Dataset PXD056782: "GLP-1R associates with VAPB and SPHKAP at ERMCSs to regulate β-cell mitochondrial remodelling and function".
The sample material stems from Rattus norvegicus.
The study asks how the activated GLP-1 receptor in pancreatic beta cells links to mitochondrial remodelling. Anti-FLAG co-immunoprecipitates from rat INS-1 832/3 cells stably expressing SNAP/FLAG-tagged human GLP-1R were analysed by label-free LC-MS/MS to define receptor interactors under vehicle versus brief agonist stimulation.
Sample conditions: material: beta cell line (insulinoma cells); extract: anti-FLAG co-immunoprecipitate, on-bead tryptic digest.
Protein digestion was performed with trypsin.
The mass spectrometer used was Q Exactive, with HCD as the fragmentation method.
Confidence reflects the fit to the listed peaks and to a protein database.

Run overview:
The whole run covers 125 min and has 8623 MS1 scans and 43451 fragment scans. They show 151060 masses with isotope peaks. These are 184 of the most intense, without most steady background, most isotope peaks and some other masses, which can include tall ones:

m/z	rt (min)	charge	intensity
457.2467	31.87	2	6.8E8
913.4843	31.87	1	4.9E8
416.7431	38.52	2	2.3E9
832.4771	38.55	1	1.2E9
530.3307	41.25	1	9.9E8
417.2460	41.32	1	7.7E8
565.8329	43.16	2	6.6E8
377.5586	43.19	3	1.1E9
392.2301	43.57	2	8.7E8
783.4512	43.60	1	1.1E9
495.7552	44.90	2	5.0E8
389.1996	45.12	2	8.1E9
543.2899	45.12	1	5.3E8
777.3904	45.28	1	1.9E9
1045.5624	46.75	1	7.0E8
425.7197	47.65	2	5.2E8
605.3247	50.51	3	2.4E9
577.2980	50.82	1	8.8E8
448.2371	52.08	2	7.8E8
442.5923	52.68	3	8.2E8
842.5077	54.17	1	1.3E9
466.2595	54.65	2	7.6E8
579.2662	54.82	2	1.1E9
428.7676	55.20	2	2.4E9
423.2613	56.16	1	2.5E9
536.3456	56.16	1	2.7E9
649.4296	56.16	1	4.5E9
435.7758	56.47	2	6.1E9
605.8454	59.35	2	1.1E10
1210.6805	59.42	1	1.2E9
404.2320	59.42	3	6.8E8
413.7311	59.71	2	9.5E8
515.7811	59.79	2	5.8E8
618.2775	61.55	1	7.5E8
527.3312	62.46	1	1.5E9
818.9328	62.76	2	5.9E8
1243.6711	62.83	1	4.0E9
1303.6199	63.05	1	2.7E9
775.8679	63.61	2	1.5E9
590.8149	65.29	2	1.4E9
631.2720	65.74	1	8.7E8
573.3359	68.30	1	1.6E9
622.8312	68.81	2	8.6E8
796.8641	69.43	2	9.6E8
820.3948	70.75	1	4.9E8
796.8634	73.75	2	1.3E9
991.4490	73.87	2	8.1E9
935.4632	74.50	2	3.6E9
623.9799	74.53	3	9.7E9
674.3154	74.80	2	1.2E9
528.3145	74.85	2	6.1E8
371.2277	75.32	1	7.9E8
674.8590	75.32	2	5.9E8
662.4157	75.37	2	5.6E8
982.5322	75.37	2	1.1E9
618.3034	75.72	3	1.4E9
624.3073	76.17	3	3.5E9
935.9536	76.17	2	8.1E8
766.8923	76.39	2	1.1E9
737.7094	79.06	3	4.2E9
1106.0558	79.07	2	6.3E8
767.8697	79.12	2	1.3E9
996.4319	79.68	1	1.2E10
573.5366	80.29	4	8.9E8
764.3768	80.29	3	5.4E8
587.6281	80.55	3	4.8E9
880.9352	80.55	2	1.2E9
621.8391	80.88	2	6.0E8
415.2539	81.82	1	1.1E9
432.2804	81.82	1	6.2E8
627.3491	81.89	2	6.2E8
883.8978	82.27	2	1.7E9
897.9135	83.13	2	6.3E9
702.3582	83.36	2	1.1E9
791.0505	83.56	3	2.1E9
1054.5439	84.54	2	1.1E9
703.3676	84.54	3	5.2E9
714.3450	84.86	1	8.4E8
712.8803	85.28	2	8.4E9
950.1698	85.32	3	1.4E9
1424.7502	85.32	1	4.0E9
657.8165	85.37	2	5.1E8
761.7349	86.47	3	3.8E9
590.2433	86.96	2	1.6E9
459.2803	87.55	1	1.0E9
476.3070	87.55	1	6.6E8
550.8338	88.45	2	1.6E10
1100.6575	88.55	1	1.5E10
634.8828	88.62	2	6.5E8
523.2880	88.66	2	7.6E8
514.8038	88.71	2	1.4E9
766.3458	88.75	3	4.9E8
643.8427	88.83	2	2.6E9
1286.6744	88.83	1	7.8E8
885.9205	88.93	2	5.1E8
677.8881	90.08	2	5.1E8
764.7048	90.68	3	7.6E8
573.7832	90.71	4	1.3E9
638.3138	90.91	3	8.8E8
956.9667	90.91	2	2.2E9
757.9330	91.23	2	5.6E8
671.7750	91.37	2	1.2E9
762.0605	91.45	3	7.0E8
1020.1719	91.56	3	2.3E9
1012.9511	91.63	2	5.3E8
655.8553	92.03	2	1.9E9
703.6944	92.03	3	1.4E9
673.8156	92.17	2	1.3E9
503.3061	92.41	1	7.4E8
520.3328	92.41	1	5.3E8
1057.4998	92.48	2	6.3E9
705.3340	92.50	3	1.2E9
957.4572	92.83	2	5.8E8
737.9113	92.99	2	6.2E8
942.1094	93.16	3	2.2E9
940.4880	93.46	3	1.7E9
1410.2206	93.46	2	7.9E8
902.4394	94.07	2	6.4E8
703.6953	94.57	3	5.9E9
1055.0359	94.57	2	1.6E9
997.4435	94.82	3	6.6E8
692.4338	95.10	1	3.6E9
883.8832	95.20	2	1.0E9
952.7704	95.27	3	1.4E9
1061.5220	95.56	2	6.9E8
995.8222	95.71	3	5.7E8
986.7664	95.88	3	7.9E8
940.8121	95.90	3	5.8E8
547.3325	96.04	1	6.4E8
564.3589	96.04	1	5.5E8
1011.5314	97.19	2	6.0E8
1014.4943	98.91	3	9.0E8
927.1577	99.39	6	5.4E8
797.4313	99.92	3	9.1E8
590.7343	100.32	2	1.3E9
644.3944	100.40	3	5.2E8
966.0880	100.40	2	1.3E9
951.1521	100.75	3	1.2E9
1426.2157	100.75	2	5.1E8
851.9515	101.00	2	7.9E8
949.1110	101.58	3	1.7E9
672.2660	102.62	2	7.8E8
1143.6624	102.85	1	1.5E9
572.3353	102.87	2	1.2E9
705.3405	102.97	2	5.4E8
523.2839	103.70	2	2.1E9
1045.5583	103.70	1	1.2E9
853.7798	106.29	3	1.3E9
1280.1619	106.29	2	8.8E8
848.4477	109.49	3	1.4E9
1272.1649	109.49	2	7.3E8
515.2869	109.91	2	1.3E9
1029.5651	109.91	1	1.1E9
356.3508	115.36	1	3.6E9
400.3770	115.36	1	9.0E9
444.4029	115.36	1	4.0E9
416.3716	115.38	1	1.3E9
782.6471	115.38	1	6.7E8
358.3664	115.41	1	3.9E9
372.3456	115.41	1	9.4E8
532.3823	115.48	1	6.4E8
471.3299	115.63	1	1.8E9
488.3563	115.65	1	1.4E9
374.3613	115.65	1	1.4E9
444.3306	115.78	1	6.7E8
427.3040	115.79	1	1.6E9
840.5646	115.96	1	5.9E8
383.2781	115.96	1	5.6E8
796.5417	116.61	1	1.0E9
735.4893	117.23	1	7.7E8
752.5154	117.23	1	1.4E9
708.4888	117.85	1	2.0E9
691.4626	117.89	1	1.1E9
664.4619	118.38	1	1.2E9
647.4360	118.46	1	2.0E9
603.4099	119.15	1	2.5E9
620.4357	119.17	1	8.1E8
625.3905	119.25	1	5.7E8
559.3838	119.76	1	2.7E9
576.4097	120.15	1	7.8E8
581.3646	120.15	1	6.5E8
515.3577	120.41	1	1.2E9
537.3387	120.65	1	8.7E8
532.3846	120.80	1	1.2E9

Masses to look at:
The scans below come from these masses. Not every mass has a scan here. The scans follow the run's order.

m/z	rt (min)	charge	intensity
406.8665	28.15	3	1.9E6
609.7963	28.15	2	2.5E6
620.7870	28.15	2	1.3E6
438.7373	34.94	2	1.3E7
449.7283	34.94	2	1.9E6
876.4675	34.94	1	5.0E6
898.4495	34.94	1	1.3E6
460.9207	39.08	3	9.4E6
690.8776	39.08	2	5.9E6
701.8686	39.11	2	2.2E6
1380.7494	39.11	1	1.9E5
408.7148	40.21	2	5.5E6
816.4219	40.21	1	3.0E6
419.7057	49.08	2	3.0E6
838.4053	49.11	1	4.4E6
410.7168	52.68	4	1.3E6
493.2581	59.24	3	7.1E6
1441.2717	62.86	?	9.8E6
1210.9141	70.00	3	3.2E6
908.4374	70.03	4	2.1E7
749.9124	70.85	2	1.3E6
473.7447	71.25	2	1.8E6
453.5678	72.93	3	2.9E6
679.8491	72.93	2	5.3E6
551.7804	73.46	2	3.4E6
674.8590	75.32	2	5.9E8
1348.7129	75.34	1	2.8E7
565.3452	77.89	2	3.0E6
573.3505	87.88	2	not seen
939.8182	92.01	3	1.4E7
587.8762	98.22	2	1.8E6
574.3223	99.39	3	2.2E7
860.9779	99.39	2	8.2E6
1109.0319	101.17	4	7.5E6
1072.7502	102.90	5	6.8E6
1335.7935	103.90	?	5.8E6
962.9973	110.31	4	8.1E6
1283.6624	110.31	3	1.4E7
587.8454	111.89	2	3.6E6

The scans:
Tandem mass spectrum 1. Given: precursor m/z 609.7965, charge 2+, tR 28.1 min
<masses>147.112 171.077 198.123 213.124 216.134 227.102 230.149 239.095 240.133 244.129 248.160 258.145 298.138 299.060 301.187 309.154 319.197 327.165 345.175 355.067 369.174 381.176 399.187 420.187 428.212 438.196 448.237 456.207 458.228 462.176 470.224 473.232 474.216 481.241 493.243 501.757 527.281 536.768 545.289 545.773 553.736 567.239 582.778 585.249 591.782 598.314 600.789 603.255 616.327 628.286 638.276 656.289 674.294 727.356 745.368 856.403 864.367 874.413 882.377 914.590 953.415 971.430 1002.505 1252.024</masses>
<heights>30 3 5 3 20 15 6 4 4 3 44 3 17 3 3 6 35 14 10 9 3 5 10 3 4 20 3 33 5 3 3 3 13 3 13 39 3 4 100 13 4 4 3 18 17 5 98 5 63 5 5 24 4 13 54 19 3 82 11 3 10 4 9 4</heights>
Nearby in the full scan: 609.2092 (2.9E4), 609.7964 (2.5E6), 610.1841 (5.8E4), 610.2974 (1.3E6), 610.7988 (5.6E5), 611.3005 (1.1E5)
First choice: ESKEEAPEATK
Match probability: 0.99
Lower-ranked matches: none found
Assigned peaks: 147.112 y1 | 198.123 int. SK-H2O | 216.134 int. SK | 227.102 int. PE | 230.149 y2-H2O | 240.133 int. KE-H2O | 248.160 y2 | 258.145 int. KE | 298.138 int. EAP | 301.187 y3-H2O | 319.197 y3 | 327.165 b3-H2O | 345.175 b3 | 369.174 int. APEA | 399.187 int. PEAT | 448.237 y4 | 456.207 b4-H2O | 474.216 b4 | 493.243 y9-NH3^2+ | 501.757 y9^2+ | 527.281 y5-H2O | 545.289 y5 | 585.249 b5-H2O | 598.314 y6-H2O | 600.789 parent-H2O^2+ | 603.255 b5 | 616.327 y6 | 656.289 b6-H2O | 674.294 b6 | 727.356 y7-H2O | 745.368 y7 | 856.403 y8-H2O | 874.413 y8 | 882.377 b8-H2O | 953.415 b9-H2O | 971.430 b9 | 1002.505 y9

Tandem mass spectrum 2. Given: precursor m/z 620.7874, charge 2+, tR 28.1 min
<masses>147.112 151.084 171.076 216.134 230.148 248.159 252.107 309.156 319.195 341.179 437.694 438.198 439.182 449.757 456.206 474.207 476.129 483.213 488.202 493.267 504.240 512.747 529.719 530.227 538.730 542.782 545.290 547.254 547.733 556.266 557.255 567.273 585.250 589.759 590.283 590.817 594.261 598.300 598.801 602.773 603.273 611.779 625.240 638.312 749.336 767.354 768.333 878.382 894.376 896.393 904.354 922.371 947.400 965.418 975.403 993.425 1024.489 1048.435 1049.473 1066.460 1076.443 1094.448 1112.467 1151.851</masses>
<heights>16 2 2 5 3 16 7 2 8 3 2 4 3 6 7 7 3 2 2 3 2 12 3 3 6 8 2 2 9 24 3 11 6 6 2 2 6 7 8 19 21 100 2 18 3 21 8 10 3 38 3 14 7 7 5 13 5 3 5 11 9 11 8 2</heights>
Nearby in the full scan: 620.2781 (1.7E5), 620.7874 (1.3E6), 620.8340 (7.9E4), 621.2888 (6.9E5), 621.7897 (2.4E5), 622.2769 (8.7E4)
Relative to scan 1, this peptide measures about 21.98 Da heavier. The peaks in common include scan 1's y1, y2 and y3. Moved by the same mass: that scan's b9 to 993.425, y5 to 567.273, y6 to 638.312, y7 to 767.354, y8 to 896.393.
First choice: ESKEEAPEATK, carrying a sodium ion in place of a proton (+21.982 Da) at an undetermined site
Match probability: 0.90
Lower-ranked matches: none found
Assigned peaks: 147.112 y1 | 216.134 int. SK | 230.148 y2-H2O | 248.159 y2 | 319.195 y3 | 456.206 b4-H2O | 488.202 b9-H2O^2+ | 504.240 y9-NH3^2+ | 512.747 y9^2+ | 538.730 b10-H2O^2+ | 547.254 y10-H2O^2+ | 547.733 b10^2+ | 556.266 y10^2+ | 567.273 y5 | 585.250 b5-H2O | 611.779 parent-H2O^2+ | 638.312 y6 | 749.336 y7-H2O | 767.354 y7 | 878.382 y8-H2O | 894.376 a8 | 896.393 y8 | 904.354 b8-H2O | 922.371 b8 | 965.418 a9 | 975.403 b9-H2O | 993.425 b9 | 1024.489 y9 | 1066.460 a10 | 1076.443 b10-H2O | 1094.448 b10

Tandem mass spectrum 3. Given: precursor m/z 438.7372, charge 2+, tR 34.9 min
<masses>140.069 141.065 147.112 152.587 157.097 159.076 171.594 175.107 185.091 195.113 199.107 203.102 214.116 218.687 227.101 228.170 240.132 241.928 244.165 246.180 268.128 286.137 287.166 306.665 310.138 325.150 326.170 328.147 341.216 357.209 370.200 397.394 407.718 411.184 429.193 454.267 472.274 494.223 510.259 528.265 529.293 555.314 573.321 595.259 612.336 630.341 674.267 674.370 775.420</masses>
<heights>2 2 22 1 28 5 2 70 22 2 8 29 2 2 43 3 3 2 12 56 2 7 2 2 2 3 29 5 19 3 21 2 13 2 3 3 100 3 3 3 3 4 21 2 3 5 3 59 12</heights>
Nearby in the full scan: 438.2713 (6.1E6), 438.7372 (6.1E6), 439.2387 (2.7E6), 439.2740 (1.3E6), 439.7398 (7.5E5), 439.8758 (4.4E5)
First choice: TTTTPEVK
Match probability: 0.99
Lower-ranked matches: none found
Assigned peaks: 147.112 y1 | 175.107 a2 | 185.091 b2-H2O | 199.107 int. TP | 203.102 b2 | 227.101 int. PE | 228.170 y2-H2O | 246.180 y2 | 286.137 b3-H2O | 287.166 y5^2+ | 310.138 int. TPE-H2O | 326.170 int. PEV | 328.147 int. TPE | 357.209 y3-H2O | 429.193 int. TTPE | 454.267 y4-H2O | 472.274 y4 | 555.314 y5-H2O | 573.321 y5 | 674.370 y6 | 775.420 y7

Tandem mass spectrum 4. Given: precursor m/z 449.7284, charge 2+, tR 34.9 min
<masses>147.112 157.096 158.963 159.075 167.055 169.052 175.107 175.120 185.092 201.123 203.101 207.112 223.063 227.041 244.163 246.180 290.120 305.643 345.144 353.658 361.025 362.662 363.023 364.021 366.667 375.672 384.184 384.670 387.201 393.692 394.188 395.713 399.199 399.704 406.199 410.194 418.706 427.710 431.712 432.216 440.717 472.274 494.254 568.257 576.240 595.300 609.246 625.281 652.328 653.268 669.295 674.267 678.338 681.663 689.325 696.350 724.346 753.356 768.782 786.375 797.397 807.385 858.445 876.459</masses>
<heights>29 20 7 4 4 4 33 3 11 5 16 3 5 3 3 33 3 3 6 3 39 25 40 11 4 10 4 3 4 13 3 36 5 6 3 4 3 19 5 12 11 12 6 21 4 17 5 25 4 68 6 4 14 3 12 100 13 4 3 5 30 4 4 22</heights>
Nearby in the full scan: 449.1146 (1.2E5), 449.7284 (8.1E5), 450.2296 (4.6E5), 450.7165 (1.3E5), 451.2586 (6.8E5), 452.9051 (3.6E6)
Relative to scan 3, this peptide measures about 21.98 Da heavier. Recurring here: that scan's b2, y1 and y2. Moved by the same mass: that scan's y4 to 494.254, y5 to 595.300, y6 to 696.350, y7 to 797.397.
First choice: TTTTPEVK with a sodium ion in place of a proton (+21.982 Da); the site is not settled
Match probability: 0.90
Lower-ranked matches: none found
Assigned peaks: 147.112 y1 | 175.107 a2 | 185.092 b2-H2O | 203.101 b2 | 246.180 y2 | 399.199 y7^2+ | 440.717 parent-H2O^2+ | 494.254 y4 | 595.300 y5 | 653.268 b6 | 678.338 y6-H2O | 696.350 y6 | 797.397 y7

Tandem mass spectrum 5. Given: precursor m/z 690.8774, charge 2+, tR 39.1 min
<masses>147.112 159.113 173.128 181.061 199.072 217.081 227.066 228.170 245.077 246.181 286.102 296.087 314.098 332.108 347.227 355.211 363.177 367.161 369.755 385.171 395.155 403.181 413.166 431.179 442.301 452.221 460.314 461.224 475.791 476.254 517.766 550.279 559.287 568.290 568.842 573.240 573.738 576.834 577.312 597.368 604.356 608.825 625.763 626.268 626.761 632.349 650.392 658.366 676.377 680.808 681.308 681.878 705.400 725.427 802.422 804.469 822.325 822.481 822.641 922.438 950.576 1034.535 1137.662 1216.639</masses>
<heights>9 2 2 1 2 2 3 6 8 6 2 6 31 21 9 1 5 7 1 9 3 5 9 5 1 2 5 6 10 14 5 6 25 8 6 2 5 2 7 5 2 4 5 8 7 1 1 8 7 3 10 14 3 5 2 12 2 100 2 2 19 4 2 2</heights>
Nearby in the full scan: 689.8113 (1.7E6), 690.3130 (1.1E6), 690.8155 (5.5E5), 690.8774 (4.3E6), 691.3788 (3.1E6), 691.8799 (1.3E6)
First choice: EDSVKPGAHLTVK
Match probability: 0.99
Lower-ranked matches: none found
Assigned peaks: 147.112 y1 | 217.081 a2 | 227.066 b2-H2O | 228.170 y2-H2O | 245.077 b2 | 246.181 y2 | 314.098 b3-H2O | 332.108 b3 | 347.227 y3 | 363.177 int. PGAH | 403.181 a4 | 413.166 b4-H2O | 431.179 b4 | 442.301 y4-H2O | 452.221 b9-H2O^2+ | 460.314 y4 | 461.224 b9^2+ | 475.791 y9^2+ | 517.766 b10^2+ | 559.287 b11-H2O^2+ | 568.290 b11^2+ | 568.842 y11^2+ | 577.312 int. PGAHLT | 597.368 y5 | 650.392 y6-H2O | 681.878 parent-H2O^2+ | 725.427 y7 | 804.469 y8-H2O | 822.481 y8 | 950.576 y9 | 1216.639 b12-H2O

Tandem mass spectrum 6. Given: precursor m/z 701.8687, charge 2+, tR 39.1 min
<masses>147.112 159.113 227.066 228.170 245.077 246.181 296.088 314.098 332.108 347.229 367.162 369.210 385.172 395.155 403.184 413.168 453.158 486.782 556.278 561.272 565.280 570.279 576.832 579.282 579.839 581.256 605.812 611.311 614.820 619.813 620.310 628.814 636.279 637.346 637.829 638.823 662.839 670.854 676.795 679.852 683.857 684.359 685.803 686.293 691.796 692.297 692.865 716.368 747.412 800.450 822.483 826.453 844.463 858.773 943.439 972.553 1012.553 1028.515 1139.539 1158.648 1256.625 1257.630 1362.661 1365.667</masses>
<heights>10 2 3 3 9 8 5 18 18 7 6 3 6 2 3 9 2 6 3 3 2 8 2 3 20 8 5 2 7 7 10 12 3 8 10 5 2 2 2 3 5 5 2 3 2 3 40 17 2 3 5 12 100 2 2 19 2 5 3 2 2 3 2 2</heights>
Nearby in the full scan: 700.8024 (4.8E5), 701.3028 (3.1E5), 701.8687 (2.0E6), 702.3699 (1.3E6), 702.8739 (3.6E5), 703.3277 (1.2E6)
First choice: none found

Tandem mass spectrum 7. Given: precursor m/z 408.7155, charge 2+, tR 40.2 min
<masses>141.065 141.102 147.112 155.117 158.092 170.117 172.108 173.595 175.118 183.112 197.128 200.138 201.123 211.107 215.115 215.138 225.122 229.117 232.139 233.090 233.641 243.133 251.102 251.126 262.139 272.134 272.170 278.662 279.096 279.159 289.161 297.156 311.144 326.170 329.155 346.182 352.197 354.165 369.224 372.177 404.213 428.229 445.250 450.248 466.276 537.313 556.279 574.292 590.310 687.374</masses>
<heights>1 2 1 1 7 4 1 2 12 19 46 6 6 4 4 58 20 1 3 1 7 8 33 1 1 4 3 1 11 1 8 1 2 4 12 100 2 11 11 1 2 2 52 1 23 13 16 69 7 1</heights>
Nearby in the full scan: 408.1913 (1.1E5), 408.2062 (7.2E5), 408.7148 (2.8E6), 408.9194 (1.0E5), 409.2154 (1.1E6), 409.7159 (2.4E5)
First choice: EIEVGGGR
Match probability: 0.99
Lower-ranked matches: none found
Assigned peaks: 158.092 y1-NH3 | 173.595 y4^2+ | 175.118 y1 | 201.123 int. EV-CO | 211.107 int. EV-H2O | 215.115 y2-NH3 | 215.138 a2 | 225.122 b2-H2O | 229.117 int. EV | 232.139 y2 | 243.133 b2 | 272.134 y3-NH3 | 289.161 y3 | 329.155 y4-NH3 | 346.182 y4 | 354.165 b3-H2O | 372.177 b3 | 445.250 y5 | 556.279 y6-H2O | 574.292 y6 | 687.374 y7

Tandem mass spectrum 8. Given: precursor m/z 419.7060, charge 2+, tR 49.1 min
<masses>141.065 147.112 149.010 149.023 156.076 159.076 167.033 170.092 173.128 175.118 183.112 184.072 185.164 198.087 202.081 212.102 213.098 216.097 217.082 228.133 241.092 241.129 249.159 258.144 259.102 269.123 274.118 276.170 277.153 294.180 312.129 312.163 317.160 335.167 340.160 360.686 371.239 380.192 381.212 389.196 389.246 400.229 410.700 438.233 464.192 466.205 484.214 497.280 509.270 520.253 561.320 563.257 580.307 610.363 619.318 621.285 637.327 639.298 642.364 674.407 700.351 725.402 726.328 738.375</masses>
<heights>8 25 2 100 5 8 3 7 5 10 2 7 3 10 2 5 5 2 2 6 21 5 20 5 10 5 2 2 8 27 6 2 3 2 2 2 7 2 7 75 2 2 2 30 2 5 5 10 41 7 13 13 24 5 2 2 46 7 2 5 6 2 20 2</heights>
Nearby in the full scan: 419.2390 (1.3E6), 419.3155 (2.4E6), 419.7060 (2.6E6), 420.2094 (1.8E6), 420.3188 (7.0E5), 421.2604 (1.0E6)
First choice: [+43.0058]-GTGAAGSFK
Match probability: 0.85
Lower-ranked matches: none found
Assigned peaks: 147.112 y1 | 184.072 b2-H2O | 198.087 int. AGS-H2O | 202.081 b2 | 216.097 int. AGS | 241.092 b3-H2O | 259.102 b3 | 276.170 y2-H2O | 277.153 y2-NH3 | 294.180 y2 | 312.129 b4-H2O | 360.686 y8-H2O^2+ | 381.212 y3 | 410.700 parent-H2O^2+ | 438.233 y4 | 509.270 y5 | 580.307 y6 | 619.318 y7-H2O | 637.327 y7 | 738.375 y8

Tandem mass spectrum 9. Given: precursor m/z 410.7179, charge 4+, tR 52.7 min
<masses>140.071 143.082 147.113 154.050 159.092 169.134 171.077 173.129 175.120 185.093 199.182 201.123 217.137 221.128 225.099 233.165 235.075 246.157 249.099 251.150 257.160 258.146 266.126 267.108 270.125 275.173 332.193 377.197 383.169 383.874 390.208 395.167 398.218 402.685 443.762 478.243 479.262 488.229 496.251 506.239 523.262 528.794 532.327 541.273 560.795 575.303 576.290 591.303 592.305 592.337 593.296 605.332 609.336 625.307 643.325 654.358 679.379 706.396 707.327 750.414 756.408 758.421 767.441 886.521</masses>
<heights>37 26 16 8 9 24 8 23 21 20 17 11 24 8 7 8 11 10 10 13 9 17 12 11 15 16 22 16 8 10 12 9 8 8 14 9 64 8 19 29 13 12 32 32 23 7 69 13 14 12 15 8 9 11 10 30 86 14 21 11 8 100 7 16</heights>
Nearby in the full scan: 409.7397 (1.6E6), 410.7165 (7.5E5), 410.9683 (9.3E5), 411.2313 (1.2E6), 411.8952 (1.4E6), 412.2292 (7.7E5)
First choice: ETFLHSSALIEHQK
Match probability: 0.90
Lower-ranked matches: none found
Assigned peaks: 147.113 y1 | 257.160 y2-H2O | 258.146 y2-NH3 | 275.173 y2 | 383.874 y10^3+ | 523.262 y4-H2O | 541.273 y4 | 575.303 y10^2+ | 654.358 y5 | 750.414 y6-NH3 | 767.441 y6

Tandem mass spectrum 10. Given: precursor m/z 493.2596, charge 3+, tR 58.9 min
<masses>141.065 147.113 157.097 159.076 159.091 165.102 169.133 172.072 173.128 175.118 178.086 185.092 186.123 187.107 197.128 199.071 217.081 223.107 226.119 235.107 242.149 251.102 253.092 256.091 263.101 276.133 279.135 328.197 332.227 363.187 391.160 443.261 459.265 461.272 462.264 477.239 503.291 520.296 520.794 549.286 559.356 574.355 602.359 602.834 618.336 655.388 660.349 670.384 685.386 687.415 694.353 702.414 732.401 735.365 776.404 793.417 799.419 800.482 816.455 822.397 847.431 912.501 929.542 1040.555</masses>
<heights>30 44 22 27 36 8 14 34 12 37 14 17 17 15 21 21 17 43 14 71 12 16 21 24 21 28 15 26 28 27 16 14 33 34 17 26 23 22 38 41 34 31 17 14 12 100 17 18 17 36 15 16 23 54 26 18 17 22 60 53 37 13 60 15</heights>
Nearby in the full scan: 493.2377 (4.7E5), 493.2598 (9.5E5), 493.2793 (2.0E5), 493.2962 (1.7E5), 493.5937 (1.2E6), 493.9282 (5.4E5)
First choice: GTDFQLNQLQ[+0.9840]GKK
Match probability: 0.99
Lower-ranked matches: none found
Assigned peaks: 141.065 b2-H2O | 147.113 y1 | 159.076 b2 | 256.091 b3-H2O | 332.227 y3 | 391.160 int. DFQ | 443.261 y4-H2O | 461.272 y4 | 520.794 y9-NH3^2+ | 574.355 y5 | 602.834 y10^2+ | 660.349 y11^2+ | 685.386 y6-NH3 | 702.414 y6 | 816.455 y7 | 929.542 y8

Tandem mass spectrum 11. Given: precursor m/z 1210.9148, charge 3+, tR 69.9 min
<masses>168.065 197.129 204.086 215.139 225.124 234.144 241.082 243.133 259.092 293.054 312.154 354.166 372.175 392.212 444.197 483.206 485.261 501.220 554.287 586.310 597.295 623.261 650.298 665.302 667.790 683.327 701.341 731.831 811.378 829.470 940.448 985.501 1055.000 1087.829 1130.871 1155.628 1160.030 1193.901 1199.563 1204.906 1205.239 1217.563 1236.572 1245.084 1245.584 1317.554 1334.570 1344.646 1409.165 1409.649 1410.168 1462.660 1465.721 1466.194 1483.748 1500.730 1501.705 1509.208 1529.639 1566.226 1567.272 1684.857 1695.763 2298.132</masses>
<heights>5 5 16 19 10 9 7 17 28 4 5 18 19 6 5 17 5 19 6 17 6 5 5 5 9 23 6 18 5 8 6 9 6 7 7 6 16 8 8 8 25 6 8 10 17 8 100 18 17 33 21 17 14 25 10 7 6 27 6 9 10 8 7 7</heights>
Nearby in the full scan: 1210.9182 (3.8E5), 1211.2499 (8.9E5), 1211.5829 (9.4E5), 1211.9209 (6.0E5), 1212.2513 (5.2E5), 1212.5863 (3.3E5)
First choice: ELEELSLEAQGIGADRDAATVKPTENNEEESASK
Match probability: 0.90
Lower-ranked matches: none found
Assigned peaks: 215.139 a2 | 225.124 b2-H2O | 234.144 y2 | 241.082 int. EE-H2O | 243.133 b2 | 259.092 int. EE | 354.166 b3-H2O | 372.175 b3 | 392.212 y4 | 483.206 b4-H2O | 485.261 int. LEEL | 501.220 b4 | 650.298 y6 | 667.790 y12^2+ | 683.327 b6-H2O | 701.341 b6 | 731.831 y13^2+ | 940.448 b18-H2O^2+ | 1160.030 y22^2+ | 1199.563 b11 | 1204.906 parent-H2O^3+ | 1205.239 parent-NH3^3+ | 1236.572 y24-NH3^2+ | 1245.084 y24^2+ | 1245.584 y24^2+ M+1 | 1317.554 y12-NH3 | 1334.570 y12 | 1344.646 y26^2+ | 1409.165 y27^2+ | 1462.660 y13 | 1465.721 y28^2+ | 1500.730 y29-NH3^2+ | 1509.208 y29^2+

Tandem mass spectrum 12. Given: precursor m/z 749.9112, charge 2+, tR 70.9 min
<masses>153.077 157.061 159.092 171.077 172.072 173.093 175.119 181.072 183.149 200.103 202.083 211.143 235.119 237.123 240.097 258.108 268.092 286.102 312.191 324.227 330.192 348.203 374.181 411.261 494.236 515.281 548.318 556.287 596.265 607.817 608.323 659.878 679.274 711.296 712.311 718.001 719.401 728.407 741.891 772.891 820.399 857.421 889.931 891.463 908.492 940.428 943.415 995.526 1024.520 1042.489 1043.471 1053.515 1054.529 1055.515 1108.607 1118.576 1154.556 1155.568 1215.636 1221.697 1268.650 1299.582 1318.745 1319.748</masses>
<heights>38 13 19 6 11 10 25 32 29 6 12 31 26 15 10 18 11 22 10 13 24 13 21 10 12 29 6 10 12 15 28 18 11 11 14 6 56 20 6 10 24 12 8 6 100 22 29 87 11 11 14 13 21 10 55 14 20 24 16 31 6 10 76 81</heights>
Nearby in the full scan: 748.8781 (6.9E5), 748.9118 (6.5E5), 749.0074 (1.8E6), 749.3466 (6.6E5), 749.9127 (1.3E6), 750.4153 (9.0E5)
First choice: [+43.0058]-HPLLSPGGPQSPLR
Match probability: 0.40
Lower-ranked matches: none found
Assigned peaks: 153.077 a1 | 175.119 y1 | 181.072 b1 | 324.227 int. PLL | 411.261 int. PLLS | 659.878 y13^2+ | 891.463 y9-NH3 | 908.492 y9 | 995.526 y10 | 1108.607 y11 | 1221.697 y12 | 1318.745 y13 | 1319.748 y13 M+1

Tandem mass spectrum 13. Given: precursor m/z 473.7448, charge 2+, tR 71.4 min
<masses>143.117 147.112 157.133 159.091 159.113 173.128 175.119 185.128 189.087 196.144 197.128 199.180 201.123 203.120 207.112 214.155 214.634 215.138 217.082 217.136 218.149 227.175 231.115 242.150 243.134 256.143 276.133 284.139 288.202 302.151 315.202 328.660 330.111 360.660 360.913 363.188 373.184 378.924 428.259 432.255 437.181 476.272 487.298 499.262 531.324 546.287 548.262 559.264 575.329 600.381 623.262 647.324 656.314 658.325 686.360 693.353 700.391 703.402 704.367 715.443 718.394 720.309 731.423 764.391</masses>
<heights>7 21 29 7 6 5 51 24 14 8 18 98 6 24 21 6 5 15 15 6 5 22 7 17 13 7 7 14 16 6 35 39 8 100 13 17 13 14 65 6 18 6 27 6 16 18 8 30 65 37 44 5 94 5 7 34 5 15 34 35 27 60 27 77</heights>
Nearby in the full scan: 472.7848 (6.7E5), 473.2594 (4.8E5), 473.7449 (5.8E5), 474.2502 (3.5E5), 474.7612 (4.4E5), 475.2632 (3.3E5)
First choice: LLPWM[+15.9949]DR
Match probability: 0.90
Lower-ranked matches: none found
Assigned peaks: 159.091 W immonium | 175.119 y1 | 199.180 a2 | 227.175 b2 | 328.660 y5-CH4SO^2+ | 360.660 y5^2+ | 373.184 y3-CH4SO | 437.181 y3 | 559.264 y4-CH4SO | 623.262 y4 | 656.314 y5-CH4SO | 720.309 y5

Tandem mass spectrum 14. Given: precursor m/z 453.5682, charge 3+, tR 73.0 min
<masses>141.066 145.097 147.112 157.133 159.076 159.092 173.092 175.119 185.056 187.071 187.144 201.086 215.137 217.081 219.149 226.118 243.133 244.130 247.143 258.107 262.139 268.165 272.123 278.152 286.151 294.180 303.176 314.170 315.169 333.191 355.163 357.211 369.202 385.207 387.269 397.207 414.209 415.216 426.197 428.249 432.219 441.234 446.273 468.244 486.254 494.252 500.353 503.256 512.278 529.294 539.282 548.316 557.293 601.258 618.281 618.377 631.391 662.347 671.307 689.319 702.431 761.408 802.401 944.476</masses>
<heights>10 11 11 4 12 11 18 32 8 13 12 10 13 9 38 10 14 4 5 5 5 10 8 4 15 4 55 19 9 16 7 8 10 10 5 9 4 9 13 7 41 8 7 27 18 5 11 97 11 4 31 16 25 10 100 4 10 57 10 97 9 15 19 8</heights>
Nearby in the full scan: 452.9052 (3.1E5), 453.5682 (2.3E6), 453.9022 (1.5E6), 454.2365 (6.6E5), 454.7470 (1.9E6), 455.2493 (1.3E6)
First choice: ATLEAAIADAEQR
Match probability: 0.99
Lower-ranked matches: none found
Assigned peaks: 145.097 a2 | 159.076 int. AD-CO | 173.092 b2 | 175.119 y1 | 187.071 int. AD | 187.144 int. TL-CO | 201.086 int. EA | 215.137 int. TL | 243.133 int. LE | 258.107 int. EQ | 268.165 b3-H2O | 272.123 int. EAA | 286.151 y2-NH3 | 303.176 y2 | 314.170 int. LEA | 385.207 int. LEAA | 397.207 b4-H2O | 414.209 y3-H2O | 415.216 b4 | 432.219 y3 | 468.244 b5-H2O | 486.254 b5 | 503.256 y4 | 529.294 a6 | 539.282 b6-H2O | 557.293 b6 | 601.258 y5-NH3 | 618.281 y5 | 671.307 y6-H2O | 689.319 y6 | 802.401 y7 | 944.476 y9

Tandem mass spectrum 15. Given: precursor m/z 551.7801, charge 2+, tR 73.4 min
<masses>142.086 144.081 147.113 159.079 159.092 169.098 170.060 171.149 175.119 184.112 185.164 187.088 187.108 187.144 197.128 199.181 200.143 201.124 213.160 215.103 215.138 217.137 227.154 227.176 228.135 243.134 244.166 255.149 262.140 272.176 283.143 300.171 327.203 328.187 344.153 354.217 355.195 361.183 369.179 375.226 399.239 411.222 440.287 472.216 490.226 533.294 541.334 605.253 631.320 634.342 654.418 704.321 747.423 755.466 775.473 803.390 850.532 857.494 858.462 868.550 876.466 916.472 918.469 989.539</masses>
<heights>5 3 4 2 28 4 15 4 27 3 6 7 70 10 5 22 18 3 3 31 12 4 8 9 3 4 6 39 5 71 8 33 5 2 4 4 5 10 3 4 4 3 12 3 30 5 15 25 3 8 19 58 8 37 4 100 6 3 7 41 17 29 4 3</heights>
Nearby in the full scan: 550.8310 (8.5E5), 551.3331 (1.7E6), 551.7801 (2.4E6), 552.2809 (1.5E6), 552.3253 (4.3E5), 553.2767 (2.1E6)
First choice: WLVVDEADR
Match probability: 0.99
Lower-ranked matches: none found
Assigned peaks: 159.092 W immonium | 175.119 y1 | 185.164 int. LV-CO | 187.108 int. VD-CO | 213.160 int. LV | 215.103 int. VD | 272.176 a2 | 300.171 b2 | 344.153 y3-NH3 | 361.183 y3 | 399.239 b3 | 472.216 y4-H2O | 490.226 y4 | 605.253 y5 | 704.321 y6 | 803.390 y7 | 916.472 y8

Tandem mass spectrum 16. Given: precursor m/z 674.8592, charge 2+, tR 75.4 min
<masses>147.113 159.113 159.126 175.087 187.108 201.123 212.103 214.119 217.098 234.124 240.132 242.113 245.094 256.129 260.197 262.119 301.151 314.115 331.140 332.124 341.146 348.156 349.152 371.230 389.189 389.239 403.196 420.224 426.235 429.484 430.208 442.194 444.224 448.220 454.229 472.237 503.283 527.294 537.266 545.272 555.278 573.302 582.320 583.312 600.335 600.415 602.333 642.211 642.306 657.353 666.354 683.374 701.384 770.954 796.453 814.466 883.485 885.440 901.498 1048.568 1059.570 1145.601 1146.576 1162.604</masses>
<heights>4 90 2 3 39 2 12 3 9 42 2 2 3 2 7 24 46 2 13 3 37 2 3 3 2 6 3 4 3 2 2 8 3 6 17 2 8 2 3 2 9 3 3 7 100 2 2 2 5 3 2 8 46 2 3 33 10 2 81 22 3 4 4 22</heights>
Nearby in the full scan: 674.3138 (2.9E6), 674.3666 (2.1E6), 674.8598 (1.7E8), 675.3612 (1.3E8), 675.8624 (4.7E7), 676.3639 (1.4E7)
First choice: SVNFSLTPNEIK
Match probability: 0.99
Lower-ranked matches: none found
Assigned peaks: 147.113 y1 | 159.113 a2 | 187.108 b2 | 201.123 int. SL | 212.103 int. PN | 214.119 int. VN | 234.124 int. NF-CO | 260.197 y2 | 262.119 int. NF | 301.151 b3 | 331.140 int. NFS-H2O | 341.146 int. PNE | 349.152 int. NFS | 371.230 y3-H2O | 389.239 y3 | 420.224 a4 | 426.235 int. LTPN | 430.208 b4-H2O | 442.194 int. TPNE | 448.220 b4 | 454.229 int. PNEI | 503.283 y4 | 582.320 y5-H2O | 583.312 y5-NH3 | 600.335 y5 | 683.374 y6-H2O | 701.384 y6 | 796.453 y7-H2O | 814.466 y7 | 883.485 y8-H2O | 901.498 y8 | 1048.568 y9 | 1162.604 y10

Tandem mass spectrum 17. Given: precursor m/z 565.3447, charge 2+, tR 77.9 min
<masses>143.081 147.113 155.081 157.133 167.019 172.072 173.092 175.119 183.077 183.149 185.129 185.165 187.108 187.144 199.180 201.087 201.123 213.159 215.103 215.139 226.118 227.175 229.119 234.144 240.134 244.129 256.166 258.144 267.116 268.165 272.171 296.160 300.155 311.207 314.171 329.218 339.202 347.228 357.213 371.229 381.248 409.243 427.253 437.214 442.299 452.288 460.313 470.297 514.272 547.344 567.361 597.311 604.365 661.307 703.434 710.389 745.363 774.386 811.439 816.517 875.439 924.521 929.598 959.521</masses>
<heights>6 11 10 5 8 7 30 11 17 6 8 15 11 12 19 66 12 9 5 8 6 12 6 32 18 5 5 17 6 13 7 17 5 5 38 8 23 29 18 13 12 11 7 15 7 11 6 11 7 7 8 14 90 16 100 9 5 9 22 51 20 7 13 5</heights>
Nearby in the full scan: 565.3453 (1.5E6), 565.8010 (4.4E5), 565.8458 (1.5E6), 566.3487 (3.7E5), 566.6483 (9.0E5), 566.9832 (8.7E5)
First choice: EAIIVGSIISK
Match probability: 0.99
Lower-ranked matches: none found
Assigned peaks: 147.113 y1 | 157.133 int. AI-CO | 173.092 a2 | 183.077 b2-H2O | 185.129 int. AI | 185.165 int. IV-CO | 199.180 int. II-CO | 201.087 b2 | 201.123 int. SI | 213.159 int. IV | 226.118 int. VGS-H2O | 227.175 int. II | 234.144 y2 | 240.134 int. GSI-H2O | 244.129 int. VGS | 258.144 int. GSI | 296.160 b3-H2O | 314.171 b3 | 329.218 y3-H2O | 347.228 y3 | 357.213 int. IVGS | 371.229 int. GSII | 409.243 b4-H2O | 427.253 b4 | 442.299 y4-H2O | 460.313 y4 | 547.344 y5 | 604.365 y6 | 703.434 y7 | 816.517 y8 | 929.598 y9

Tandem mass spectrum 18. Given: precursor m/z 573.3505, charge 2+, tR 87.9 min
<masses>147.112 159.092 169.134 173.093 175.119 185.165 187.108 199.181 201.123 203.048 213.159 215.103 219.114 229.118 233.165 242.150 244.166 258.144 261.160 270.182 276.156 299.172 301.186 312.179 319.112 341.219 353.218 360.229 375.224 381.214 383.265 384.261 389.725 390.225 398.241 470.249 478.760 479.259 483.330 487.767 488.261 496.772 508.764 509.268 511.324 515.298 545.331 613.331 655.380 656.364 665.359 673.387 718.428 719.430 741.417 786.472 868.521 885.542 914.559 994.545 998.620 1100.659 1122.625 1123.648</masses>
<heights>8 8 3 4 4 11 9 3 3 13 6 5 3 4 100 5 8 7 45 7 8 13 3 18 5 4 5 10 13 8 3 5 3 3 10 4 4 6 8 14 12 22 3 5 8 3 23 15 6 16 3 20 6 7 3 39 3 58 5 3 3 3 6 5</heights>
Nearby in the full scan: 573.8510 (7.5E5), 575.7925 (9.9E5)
First choice: FIVLQGLVEK
Match probability: 0.99
Lower-ranked matches: none found
Assigned peaks: 147.112 y1 | 185.165 int. IV-CO | 201.123 int. VE-CO | 213.159 int. IV | 229.118 int. VE | 233.165 a2 | 242.150 int. LQ | 258.144 y2-H2O | 261.160 b2 | 270.182 int. GLV | 276.156 y2 | 299.172 int. LQG | 341.219 int. VLQ | 360.229 b3 | 375.224 y3 | 398.241 int. VLQG | 545.331 y5 | 655.380 y6-H2O | 656.364 y6-NH3 | 673.387 y6 | 786.472 y7 | 868.521 y8-NH3 | 885.542 y8 | 998.620 y9

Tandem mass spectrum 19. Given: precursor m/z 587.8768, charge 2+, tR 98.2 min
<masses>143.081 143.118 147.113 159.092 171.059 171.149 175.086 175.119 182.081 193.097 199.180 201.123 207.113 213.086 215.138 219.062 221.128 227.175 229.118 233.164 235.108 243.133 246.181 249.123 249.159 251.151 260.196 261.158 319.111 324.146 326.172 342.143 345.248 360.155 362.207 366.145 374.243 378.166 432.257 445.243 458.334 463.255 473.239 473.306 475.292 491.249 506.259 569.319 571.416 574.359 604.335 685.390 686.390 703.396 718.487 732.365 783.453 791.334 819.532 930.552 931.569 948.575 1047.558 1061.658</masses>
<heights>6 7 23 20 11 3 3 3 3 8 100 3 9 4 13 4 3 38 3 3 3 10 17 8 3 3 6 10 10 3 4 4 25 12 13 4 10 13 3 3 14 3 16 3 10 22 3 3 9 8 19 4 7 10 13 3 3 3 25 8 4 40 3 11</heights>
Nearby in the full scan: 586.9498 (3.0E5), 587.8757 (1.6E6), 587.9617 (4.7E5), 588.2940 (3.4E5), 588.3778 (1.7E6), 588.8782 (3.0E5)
First choice: LLETFLIVVK
Match probability: 0.99
Lower-ranked matches: none found
Assigned peaks: 147.113 y1 | 199.180 a2 | 215.138 int. LE-CO | 221.128 int. TF-CO | 227.175 b2 | 233.164 int. FL-CO | 243.133 int. LE | 246.181 y2 | 249.123 int. TF | 261.158 int. FL | 345.248 y3 | 360.155 int. ETF-H2O | 362.207 int. TFL | 374.243 int. FLI | 378.166 int. ETF | 458.334 y4 | 475.292 int. TFLI | 491.249 int. LETF | 571.416 y5 | 604.335 b5 | 718.487 y6 | 819.532 y7 | 948.575 y8 | 1061.658 y9

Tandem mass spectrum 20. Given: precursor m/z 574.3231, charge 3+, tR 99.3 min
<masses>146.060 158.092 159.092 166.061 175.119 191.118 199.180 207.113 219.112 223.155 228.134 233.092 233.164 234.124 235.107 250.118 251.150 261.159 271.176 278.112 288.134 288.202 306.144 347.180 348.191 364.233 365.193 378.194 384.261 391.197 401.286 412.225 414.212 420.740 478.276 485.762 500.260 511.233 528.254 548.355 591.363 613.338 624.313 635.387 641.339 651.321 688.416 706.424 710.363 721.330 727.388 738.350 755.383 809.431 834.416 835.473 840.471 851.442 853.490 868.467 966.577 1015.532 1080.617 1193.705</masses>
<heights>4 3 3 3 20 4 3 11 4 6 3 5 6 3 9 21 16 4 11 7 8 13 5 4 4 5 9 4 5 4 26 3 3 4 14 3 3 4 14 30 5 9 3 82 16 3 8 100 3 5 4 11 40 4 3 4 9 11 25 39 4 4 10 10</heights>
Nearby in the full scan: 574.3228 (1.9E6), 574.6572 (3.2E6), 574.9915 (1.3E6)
First choice: NYIHLNLFASFILR
Match probability: 0.99
Lower-ranked matches: none found
Assigned peaks: 158.092 y1-NH3 | 175.119 y1 | 191.118 int. FA-CO | 207.113 int. SF-CO | 219.112 int. FA | 223.155 int. IH-CO | 228.134 int. LN | 233.164 int. LF-CO | 235.107 int. SF | 250.118 a2 | 251.150 int. IH | 261.159 int. LF | 271.176 y2-NH3 | 278.112 b2 | 288.134 int. FAS-H2O | 288.202 y2 | 306.144 int. FAS | 348.191 int. SFI | 364.233 int. IHL | 365.193 int. HLN | 378.194 b6^2+ | 384.261 y3-NH3 | 391.197 b3 | 401.286 y3 | 414.212 int. YIH | 478.276 int. IHLN | 500.260 a4 | 511.233 b4-NH3 | 528.254 b4 | 548.355 y4 | 624.313 b5-NH3 | 635.387 y5 | 641.339 b5 | 688.416 y6-H2O | 706.424 y6 | 727.388 a6 | 738.350 b6-NH3 | 755.383 b6 | 840.471 a7 | 851.442 b7-NH3 | 853.490 y7 | 868.467 b7 | 966.577 y8 | 1015.532 b8 | 1080.617 y9 | 1193.705 y10

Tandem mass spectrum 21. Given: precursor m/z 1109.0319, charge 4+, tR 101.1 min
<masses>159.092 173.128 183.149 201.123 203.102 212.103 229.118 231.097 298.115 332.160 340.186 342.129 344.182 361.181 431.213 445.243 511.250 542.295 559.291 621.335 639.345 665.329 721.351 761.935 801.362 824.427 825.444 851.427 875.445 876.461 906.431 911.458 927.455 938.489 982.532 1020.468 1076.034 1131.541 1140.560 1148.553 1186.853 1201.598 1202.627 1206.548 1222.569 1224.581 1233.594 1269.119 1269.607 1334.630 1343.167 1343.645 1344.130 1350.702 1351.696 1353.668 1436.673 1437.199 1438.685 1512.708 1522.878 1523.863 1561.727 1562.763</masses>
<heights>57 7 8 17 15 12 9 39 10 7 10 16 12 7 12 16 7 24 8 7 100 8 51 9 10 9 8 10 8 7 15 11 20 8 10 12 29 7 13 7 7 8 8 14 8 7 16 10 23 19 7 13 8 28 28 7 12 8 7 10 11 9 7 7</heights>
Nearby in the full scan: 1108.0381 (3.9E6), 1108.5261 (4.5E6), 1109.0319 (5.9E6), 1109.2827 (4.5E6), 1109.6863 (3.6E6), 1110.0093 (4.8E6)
First choice: not identified

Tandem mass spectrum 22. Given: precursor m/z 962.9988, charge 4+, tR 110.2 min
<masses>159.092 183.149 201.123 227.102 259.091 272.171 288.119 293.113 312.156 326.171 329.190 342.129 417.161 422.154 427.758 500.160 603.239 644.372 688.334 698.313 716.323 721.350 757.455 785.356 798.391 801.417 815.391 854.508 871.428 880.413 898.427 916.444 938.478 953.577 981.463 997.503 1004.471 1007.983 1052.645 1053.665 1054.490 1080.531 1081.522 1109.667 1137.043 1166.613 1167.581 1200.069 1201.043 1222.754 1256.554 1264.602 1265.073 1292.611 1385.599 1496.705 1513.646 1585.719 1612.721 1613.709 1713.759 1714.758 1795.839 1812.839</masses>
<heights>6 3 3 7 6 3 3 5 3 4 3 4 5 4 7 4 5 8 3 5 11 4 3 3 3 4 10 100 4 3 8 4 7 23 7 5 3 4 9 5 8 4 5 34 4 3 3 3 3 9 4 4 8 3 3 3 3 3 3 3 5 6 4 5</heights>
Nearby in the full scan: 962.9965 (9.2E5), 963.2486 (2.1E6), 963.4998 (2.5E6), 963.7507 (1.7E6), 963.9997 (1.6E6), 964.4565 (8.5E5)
First choice: TGEEWLVTVQDTEAHVPDVYEEVLGVVPITTLGPR
Match probability: 0.99
Lower-ranked matches: none found
Assigned peaks: 159.092 W immonium | 201.123 int. VT | 259.091 int. EE | 272.171 y2 | 288.119 b3 | 293.113 int. YE | 312.156 int. VPD | 329.190 y3 | 417.161 b4 | 422.154 int. YEE | 427.758 y8^2+ | 603.239 b5 | 644.372 y6 | 688.334 a6 | 698.313 b6-H2O | 716.323 b6 | 757.455 y7 | 815.391 b7 | 854.508 y8 | 898.427 b16^2+ | 916.444 b8 | 953.577 y9 | 997.503 b9-H2O | 1004.471 b18^2+ | 1052.645 y10 | 1109.667 y11 | 1222.754 y12 | 1795.839 b16

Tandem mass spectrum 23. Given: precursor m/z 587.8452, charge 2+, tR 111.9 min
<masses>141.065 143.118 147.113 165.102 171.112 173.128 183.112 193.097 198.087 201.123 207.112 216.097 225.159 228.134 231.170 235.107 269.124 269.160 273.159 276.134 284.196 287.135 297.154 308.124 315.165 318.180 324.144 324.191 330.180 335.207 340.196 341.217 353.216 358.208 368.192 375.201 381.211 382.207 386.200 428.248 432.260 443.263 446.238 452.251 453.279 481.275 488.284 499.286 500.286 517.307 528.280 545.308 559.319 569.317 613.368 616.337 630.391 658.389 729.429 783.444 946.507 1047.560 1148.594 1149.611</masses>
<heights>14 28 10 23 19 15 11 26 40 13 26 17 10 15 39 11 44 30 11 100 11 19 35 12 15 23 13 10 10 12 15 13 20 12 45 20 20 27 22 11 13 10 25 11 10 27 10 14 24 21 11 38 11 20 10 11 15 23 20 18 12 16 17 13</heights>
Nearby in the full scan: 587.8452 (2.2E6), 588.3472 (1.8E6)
First choice: GLFQVLAGGTVL
Match probability: 0.99
Lower-ranked matches: none found
Assigned peaks: 143.118 a2 | 171.112 b2 | 198.087 int. GGT-H2O | 216.097 int. GGT | 231.170 y2 | 284.196 int. VLA | 287.135 int. AGGT | 315.165 int. GGTV | 318.180 b3 | 341.217 int. QVL | 375.201 int. FQV | 428.248 y5-H2O | 446.238 b4 | 488.284 int. LFQV | 499.286 y6-H2O | 528.280 b5-NH3 | 545.308 b5 | 658.389 b6 | 729.429 b7

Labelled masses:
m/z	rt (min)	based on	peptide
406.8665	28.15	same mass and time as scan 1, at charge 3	ESKEEAPEATK
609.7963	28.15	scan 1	ESKEEAPEATK
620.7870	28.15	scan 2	ESKEEAPEATK with a sodium ion in place of a proton (+21.982 Da); the site is not settled
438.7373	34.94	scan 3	TTTTPEVK
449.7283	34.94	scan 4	TTTTPEVK + a sodium ion in place of a proton (+21.982 Da) (site open)
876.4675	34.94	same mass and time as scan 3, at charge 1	TTTTPEVK
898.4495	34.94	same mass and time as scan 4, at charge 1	TTTTPEVK with a sodium ion in place of a proton (+21.982 Da); the site is not settled
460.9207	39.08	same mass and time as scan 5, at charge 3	EDSVKPGAHLTVK
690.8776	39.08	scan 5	EDSVKPGAHLTVK
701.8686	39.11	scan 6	no label
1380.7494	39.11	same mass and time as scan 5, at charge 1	EDSVKPGAHLTVK
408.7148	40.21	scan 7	EIEVGGGR
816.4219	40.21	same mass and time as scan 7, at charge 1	EIEVGGGR
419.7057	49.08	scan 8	[+43.0058]-GTGAAGSFK
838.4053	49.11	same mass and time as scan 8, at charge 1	[+43.0058]-GTGAAGSFK
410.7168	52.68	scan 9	ETFLHSSALIEHQK
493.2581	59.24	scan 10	GTDFQLNQLQ[+0.9840]GKK
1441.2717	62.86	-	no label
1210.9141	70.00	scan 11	ELEELSLEAQGIGADRDAATVKPTENNEEESASK
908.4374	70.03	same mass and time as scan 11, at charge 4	ELEELSLEAQGIGADRDAATVKPTENNEEESASK
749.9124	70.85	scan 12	[+43.0058]-HPLLSPGGPQSPLR (only a guess)
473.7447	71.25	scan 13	LLPWM[+15.9949]DR
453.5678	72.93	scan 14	ATLEAAIADAEQR
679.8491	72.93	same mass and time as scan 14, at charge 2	ATLEAAIADAEQR
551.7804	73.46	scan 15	WLVVDEADR
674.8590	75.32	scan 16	SVNFSLTPNEIK
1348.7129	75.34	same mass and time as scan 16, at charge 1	SVNFSLTPNEIK
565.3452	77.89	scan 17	EAIIVGSIISK
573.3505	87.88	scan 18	FIVLQGLVEK
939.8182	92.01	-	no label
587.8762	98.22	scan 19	LLETFLIVVK
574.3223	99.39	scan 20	NYIHLNLFASFILR
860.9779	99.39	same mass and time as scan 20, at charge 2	NYIHLNLFASFILR
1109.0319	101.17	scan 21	no label
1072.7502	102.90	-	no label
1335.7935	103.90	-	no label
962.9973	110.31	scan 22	TGEEWLVTVQDTEAHVPDVYEEVLGVVPITTLGPR
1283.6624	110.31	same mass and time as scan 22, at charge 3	TGEEWLVTVQDTEAHVPDVYEEVLGVVPITTLGPR
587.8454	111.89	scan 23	GLFQVLAGGTVL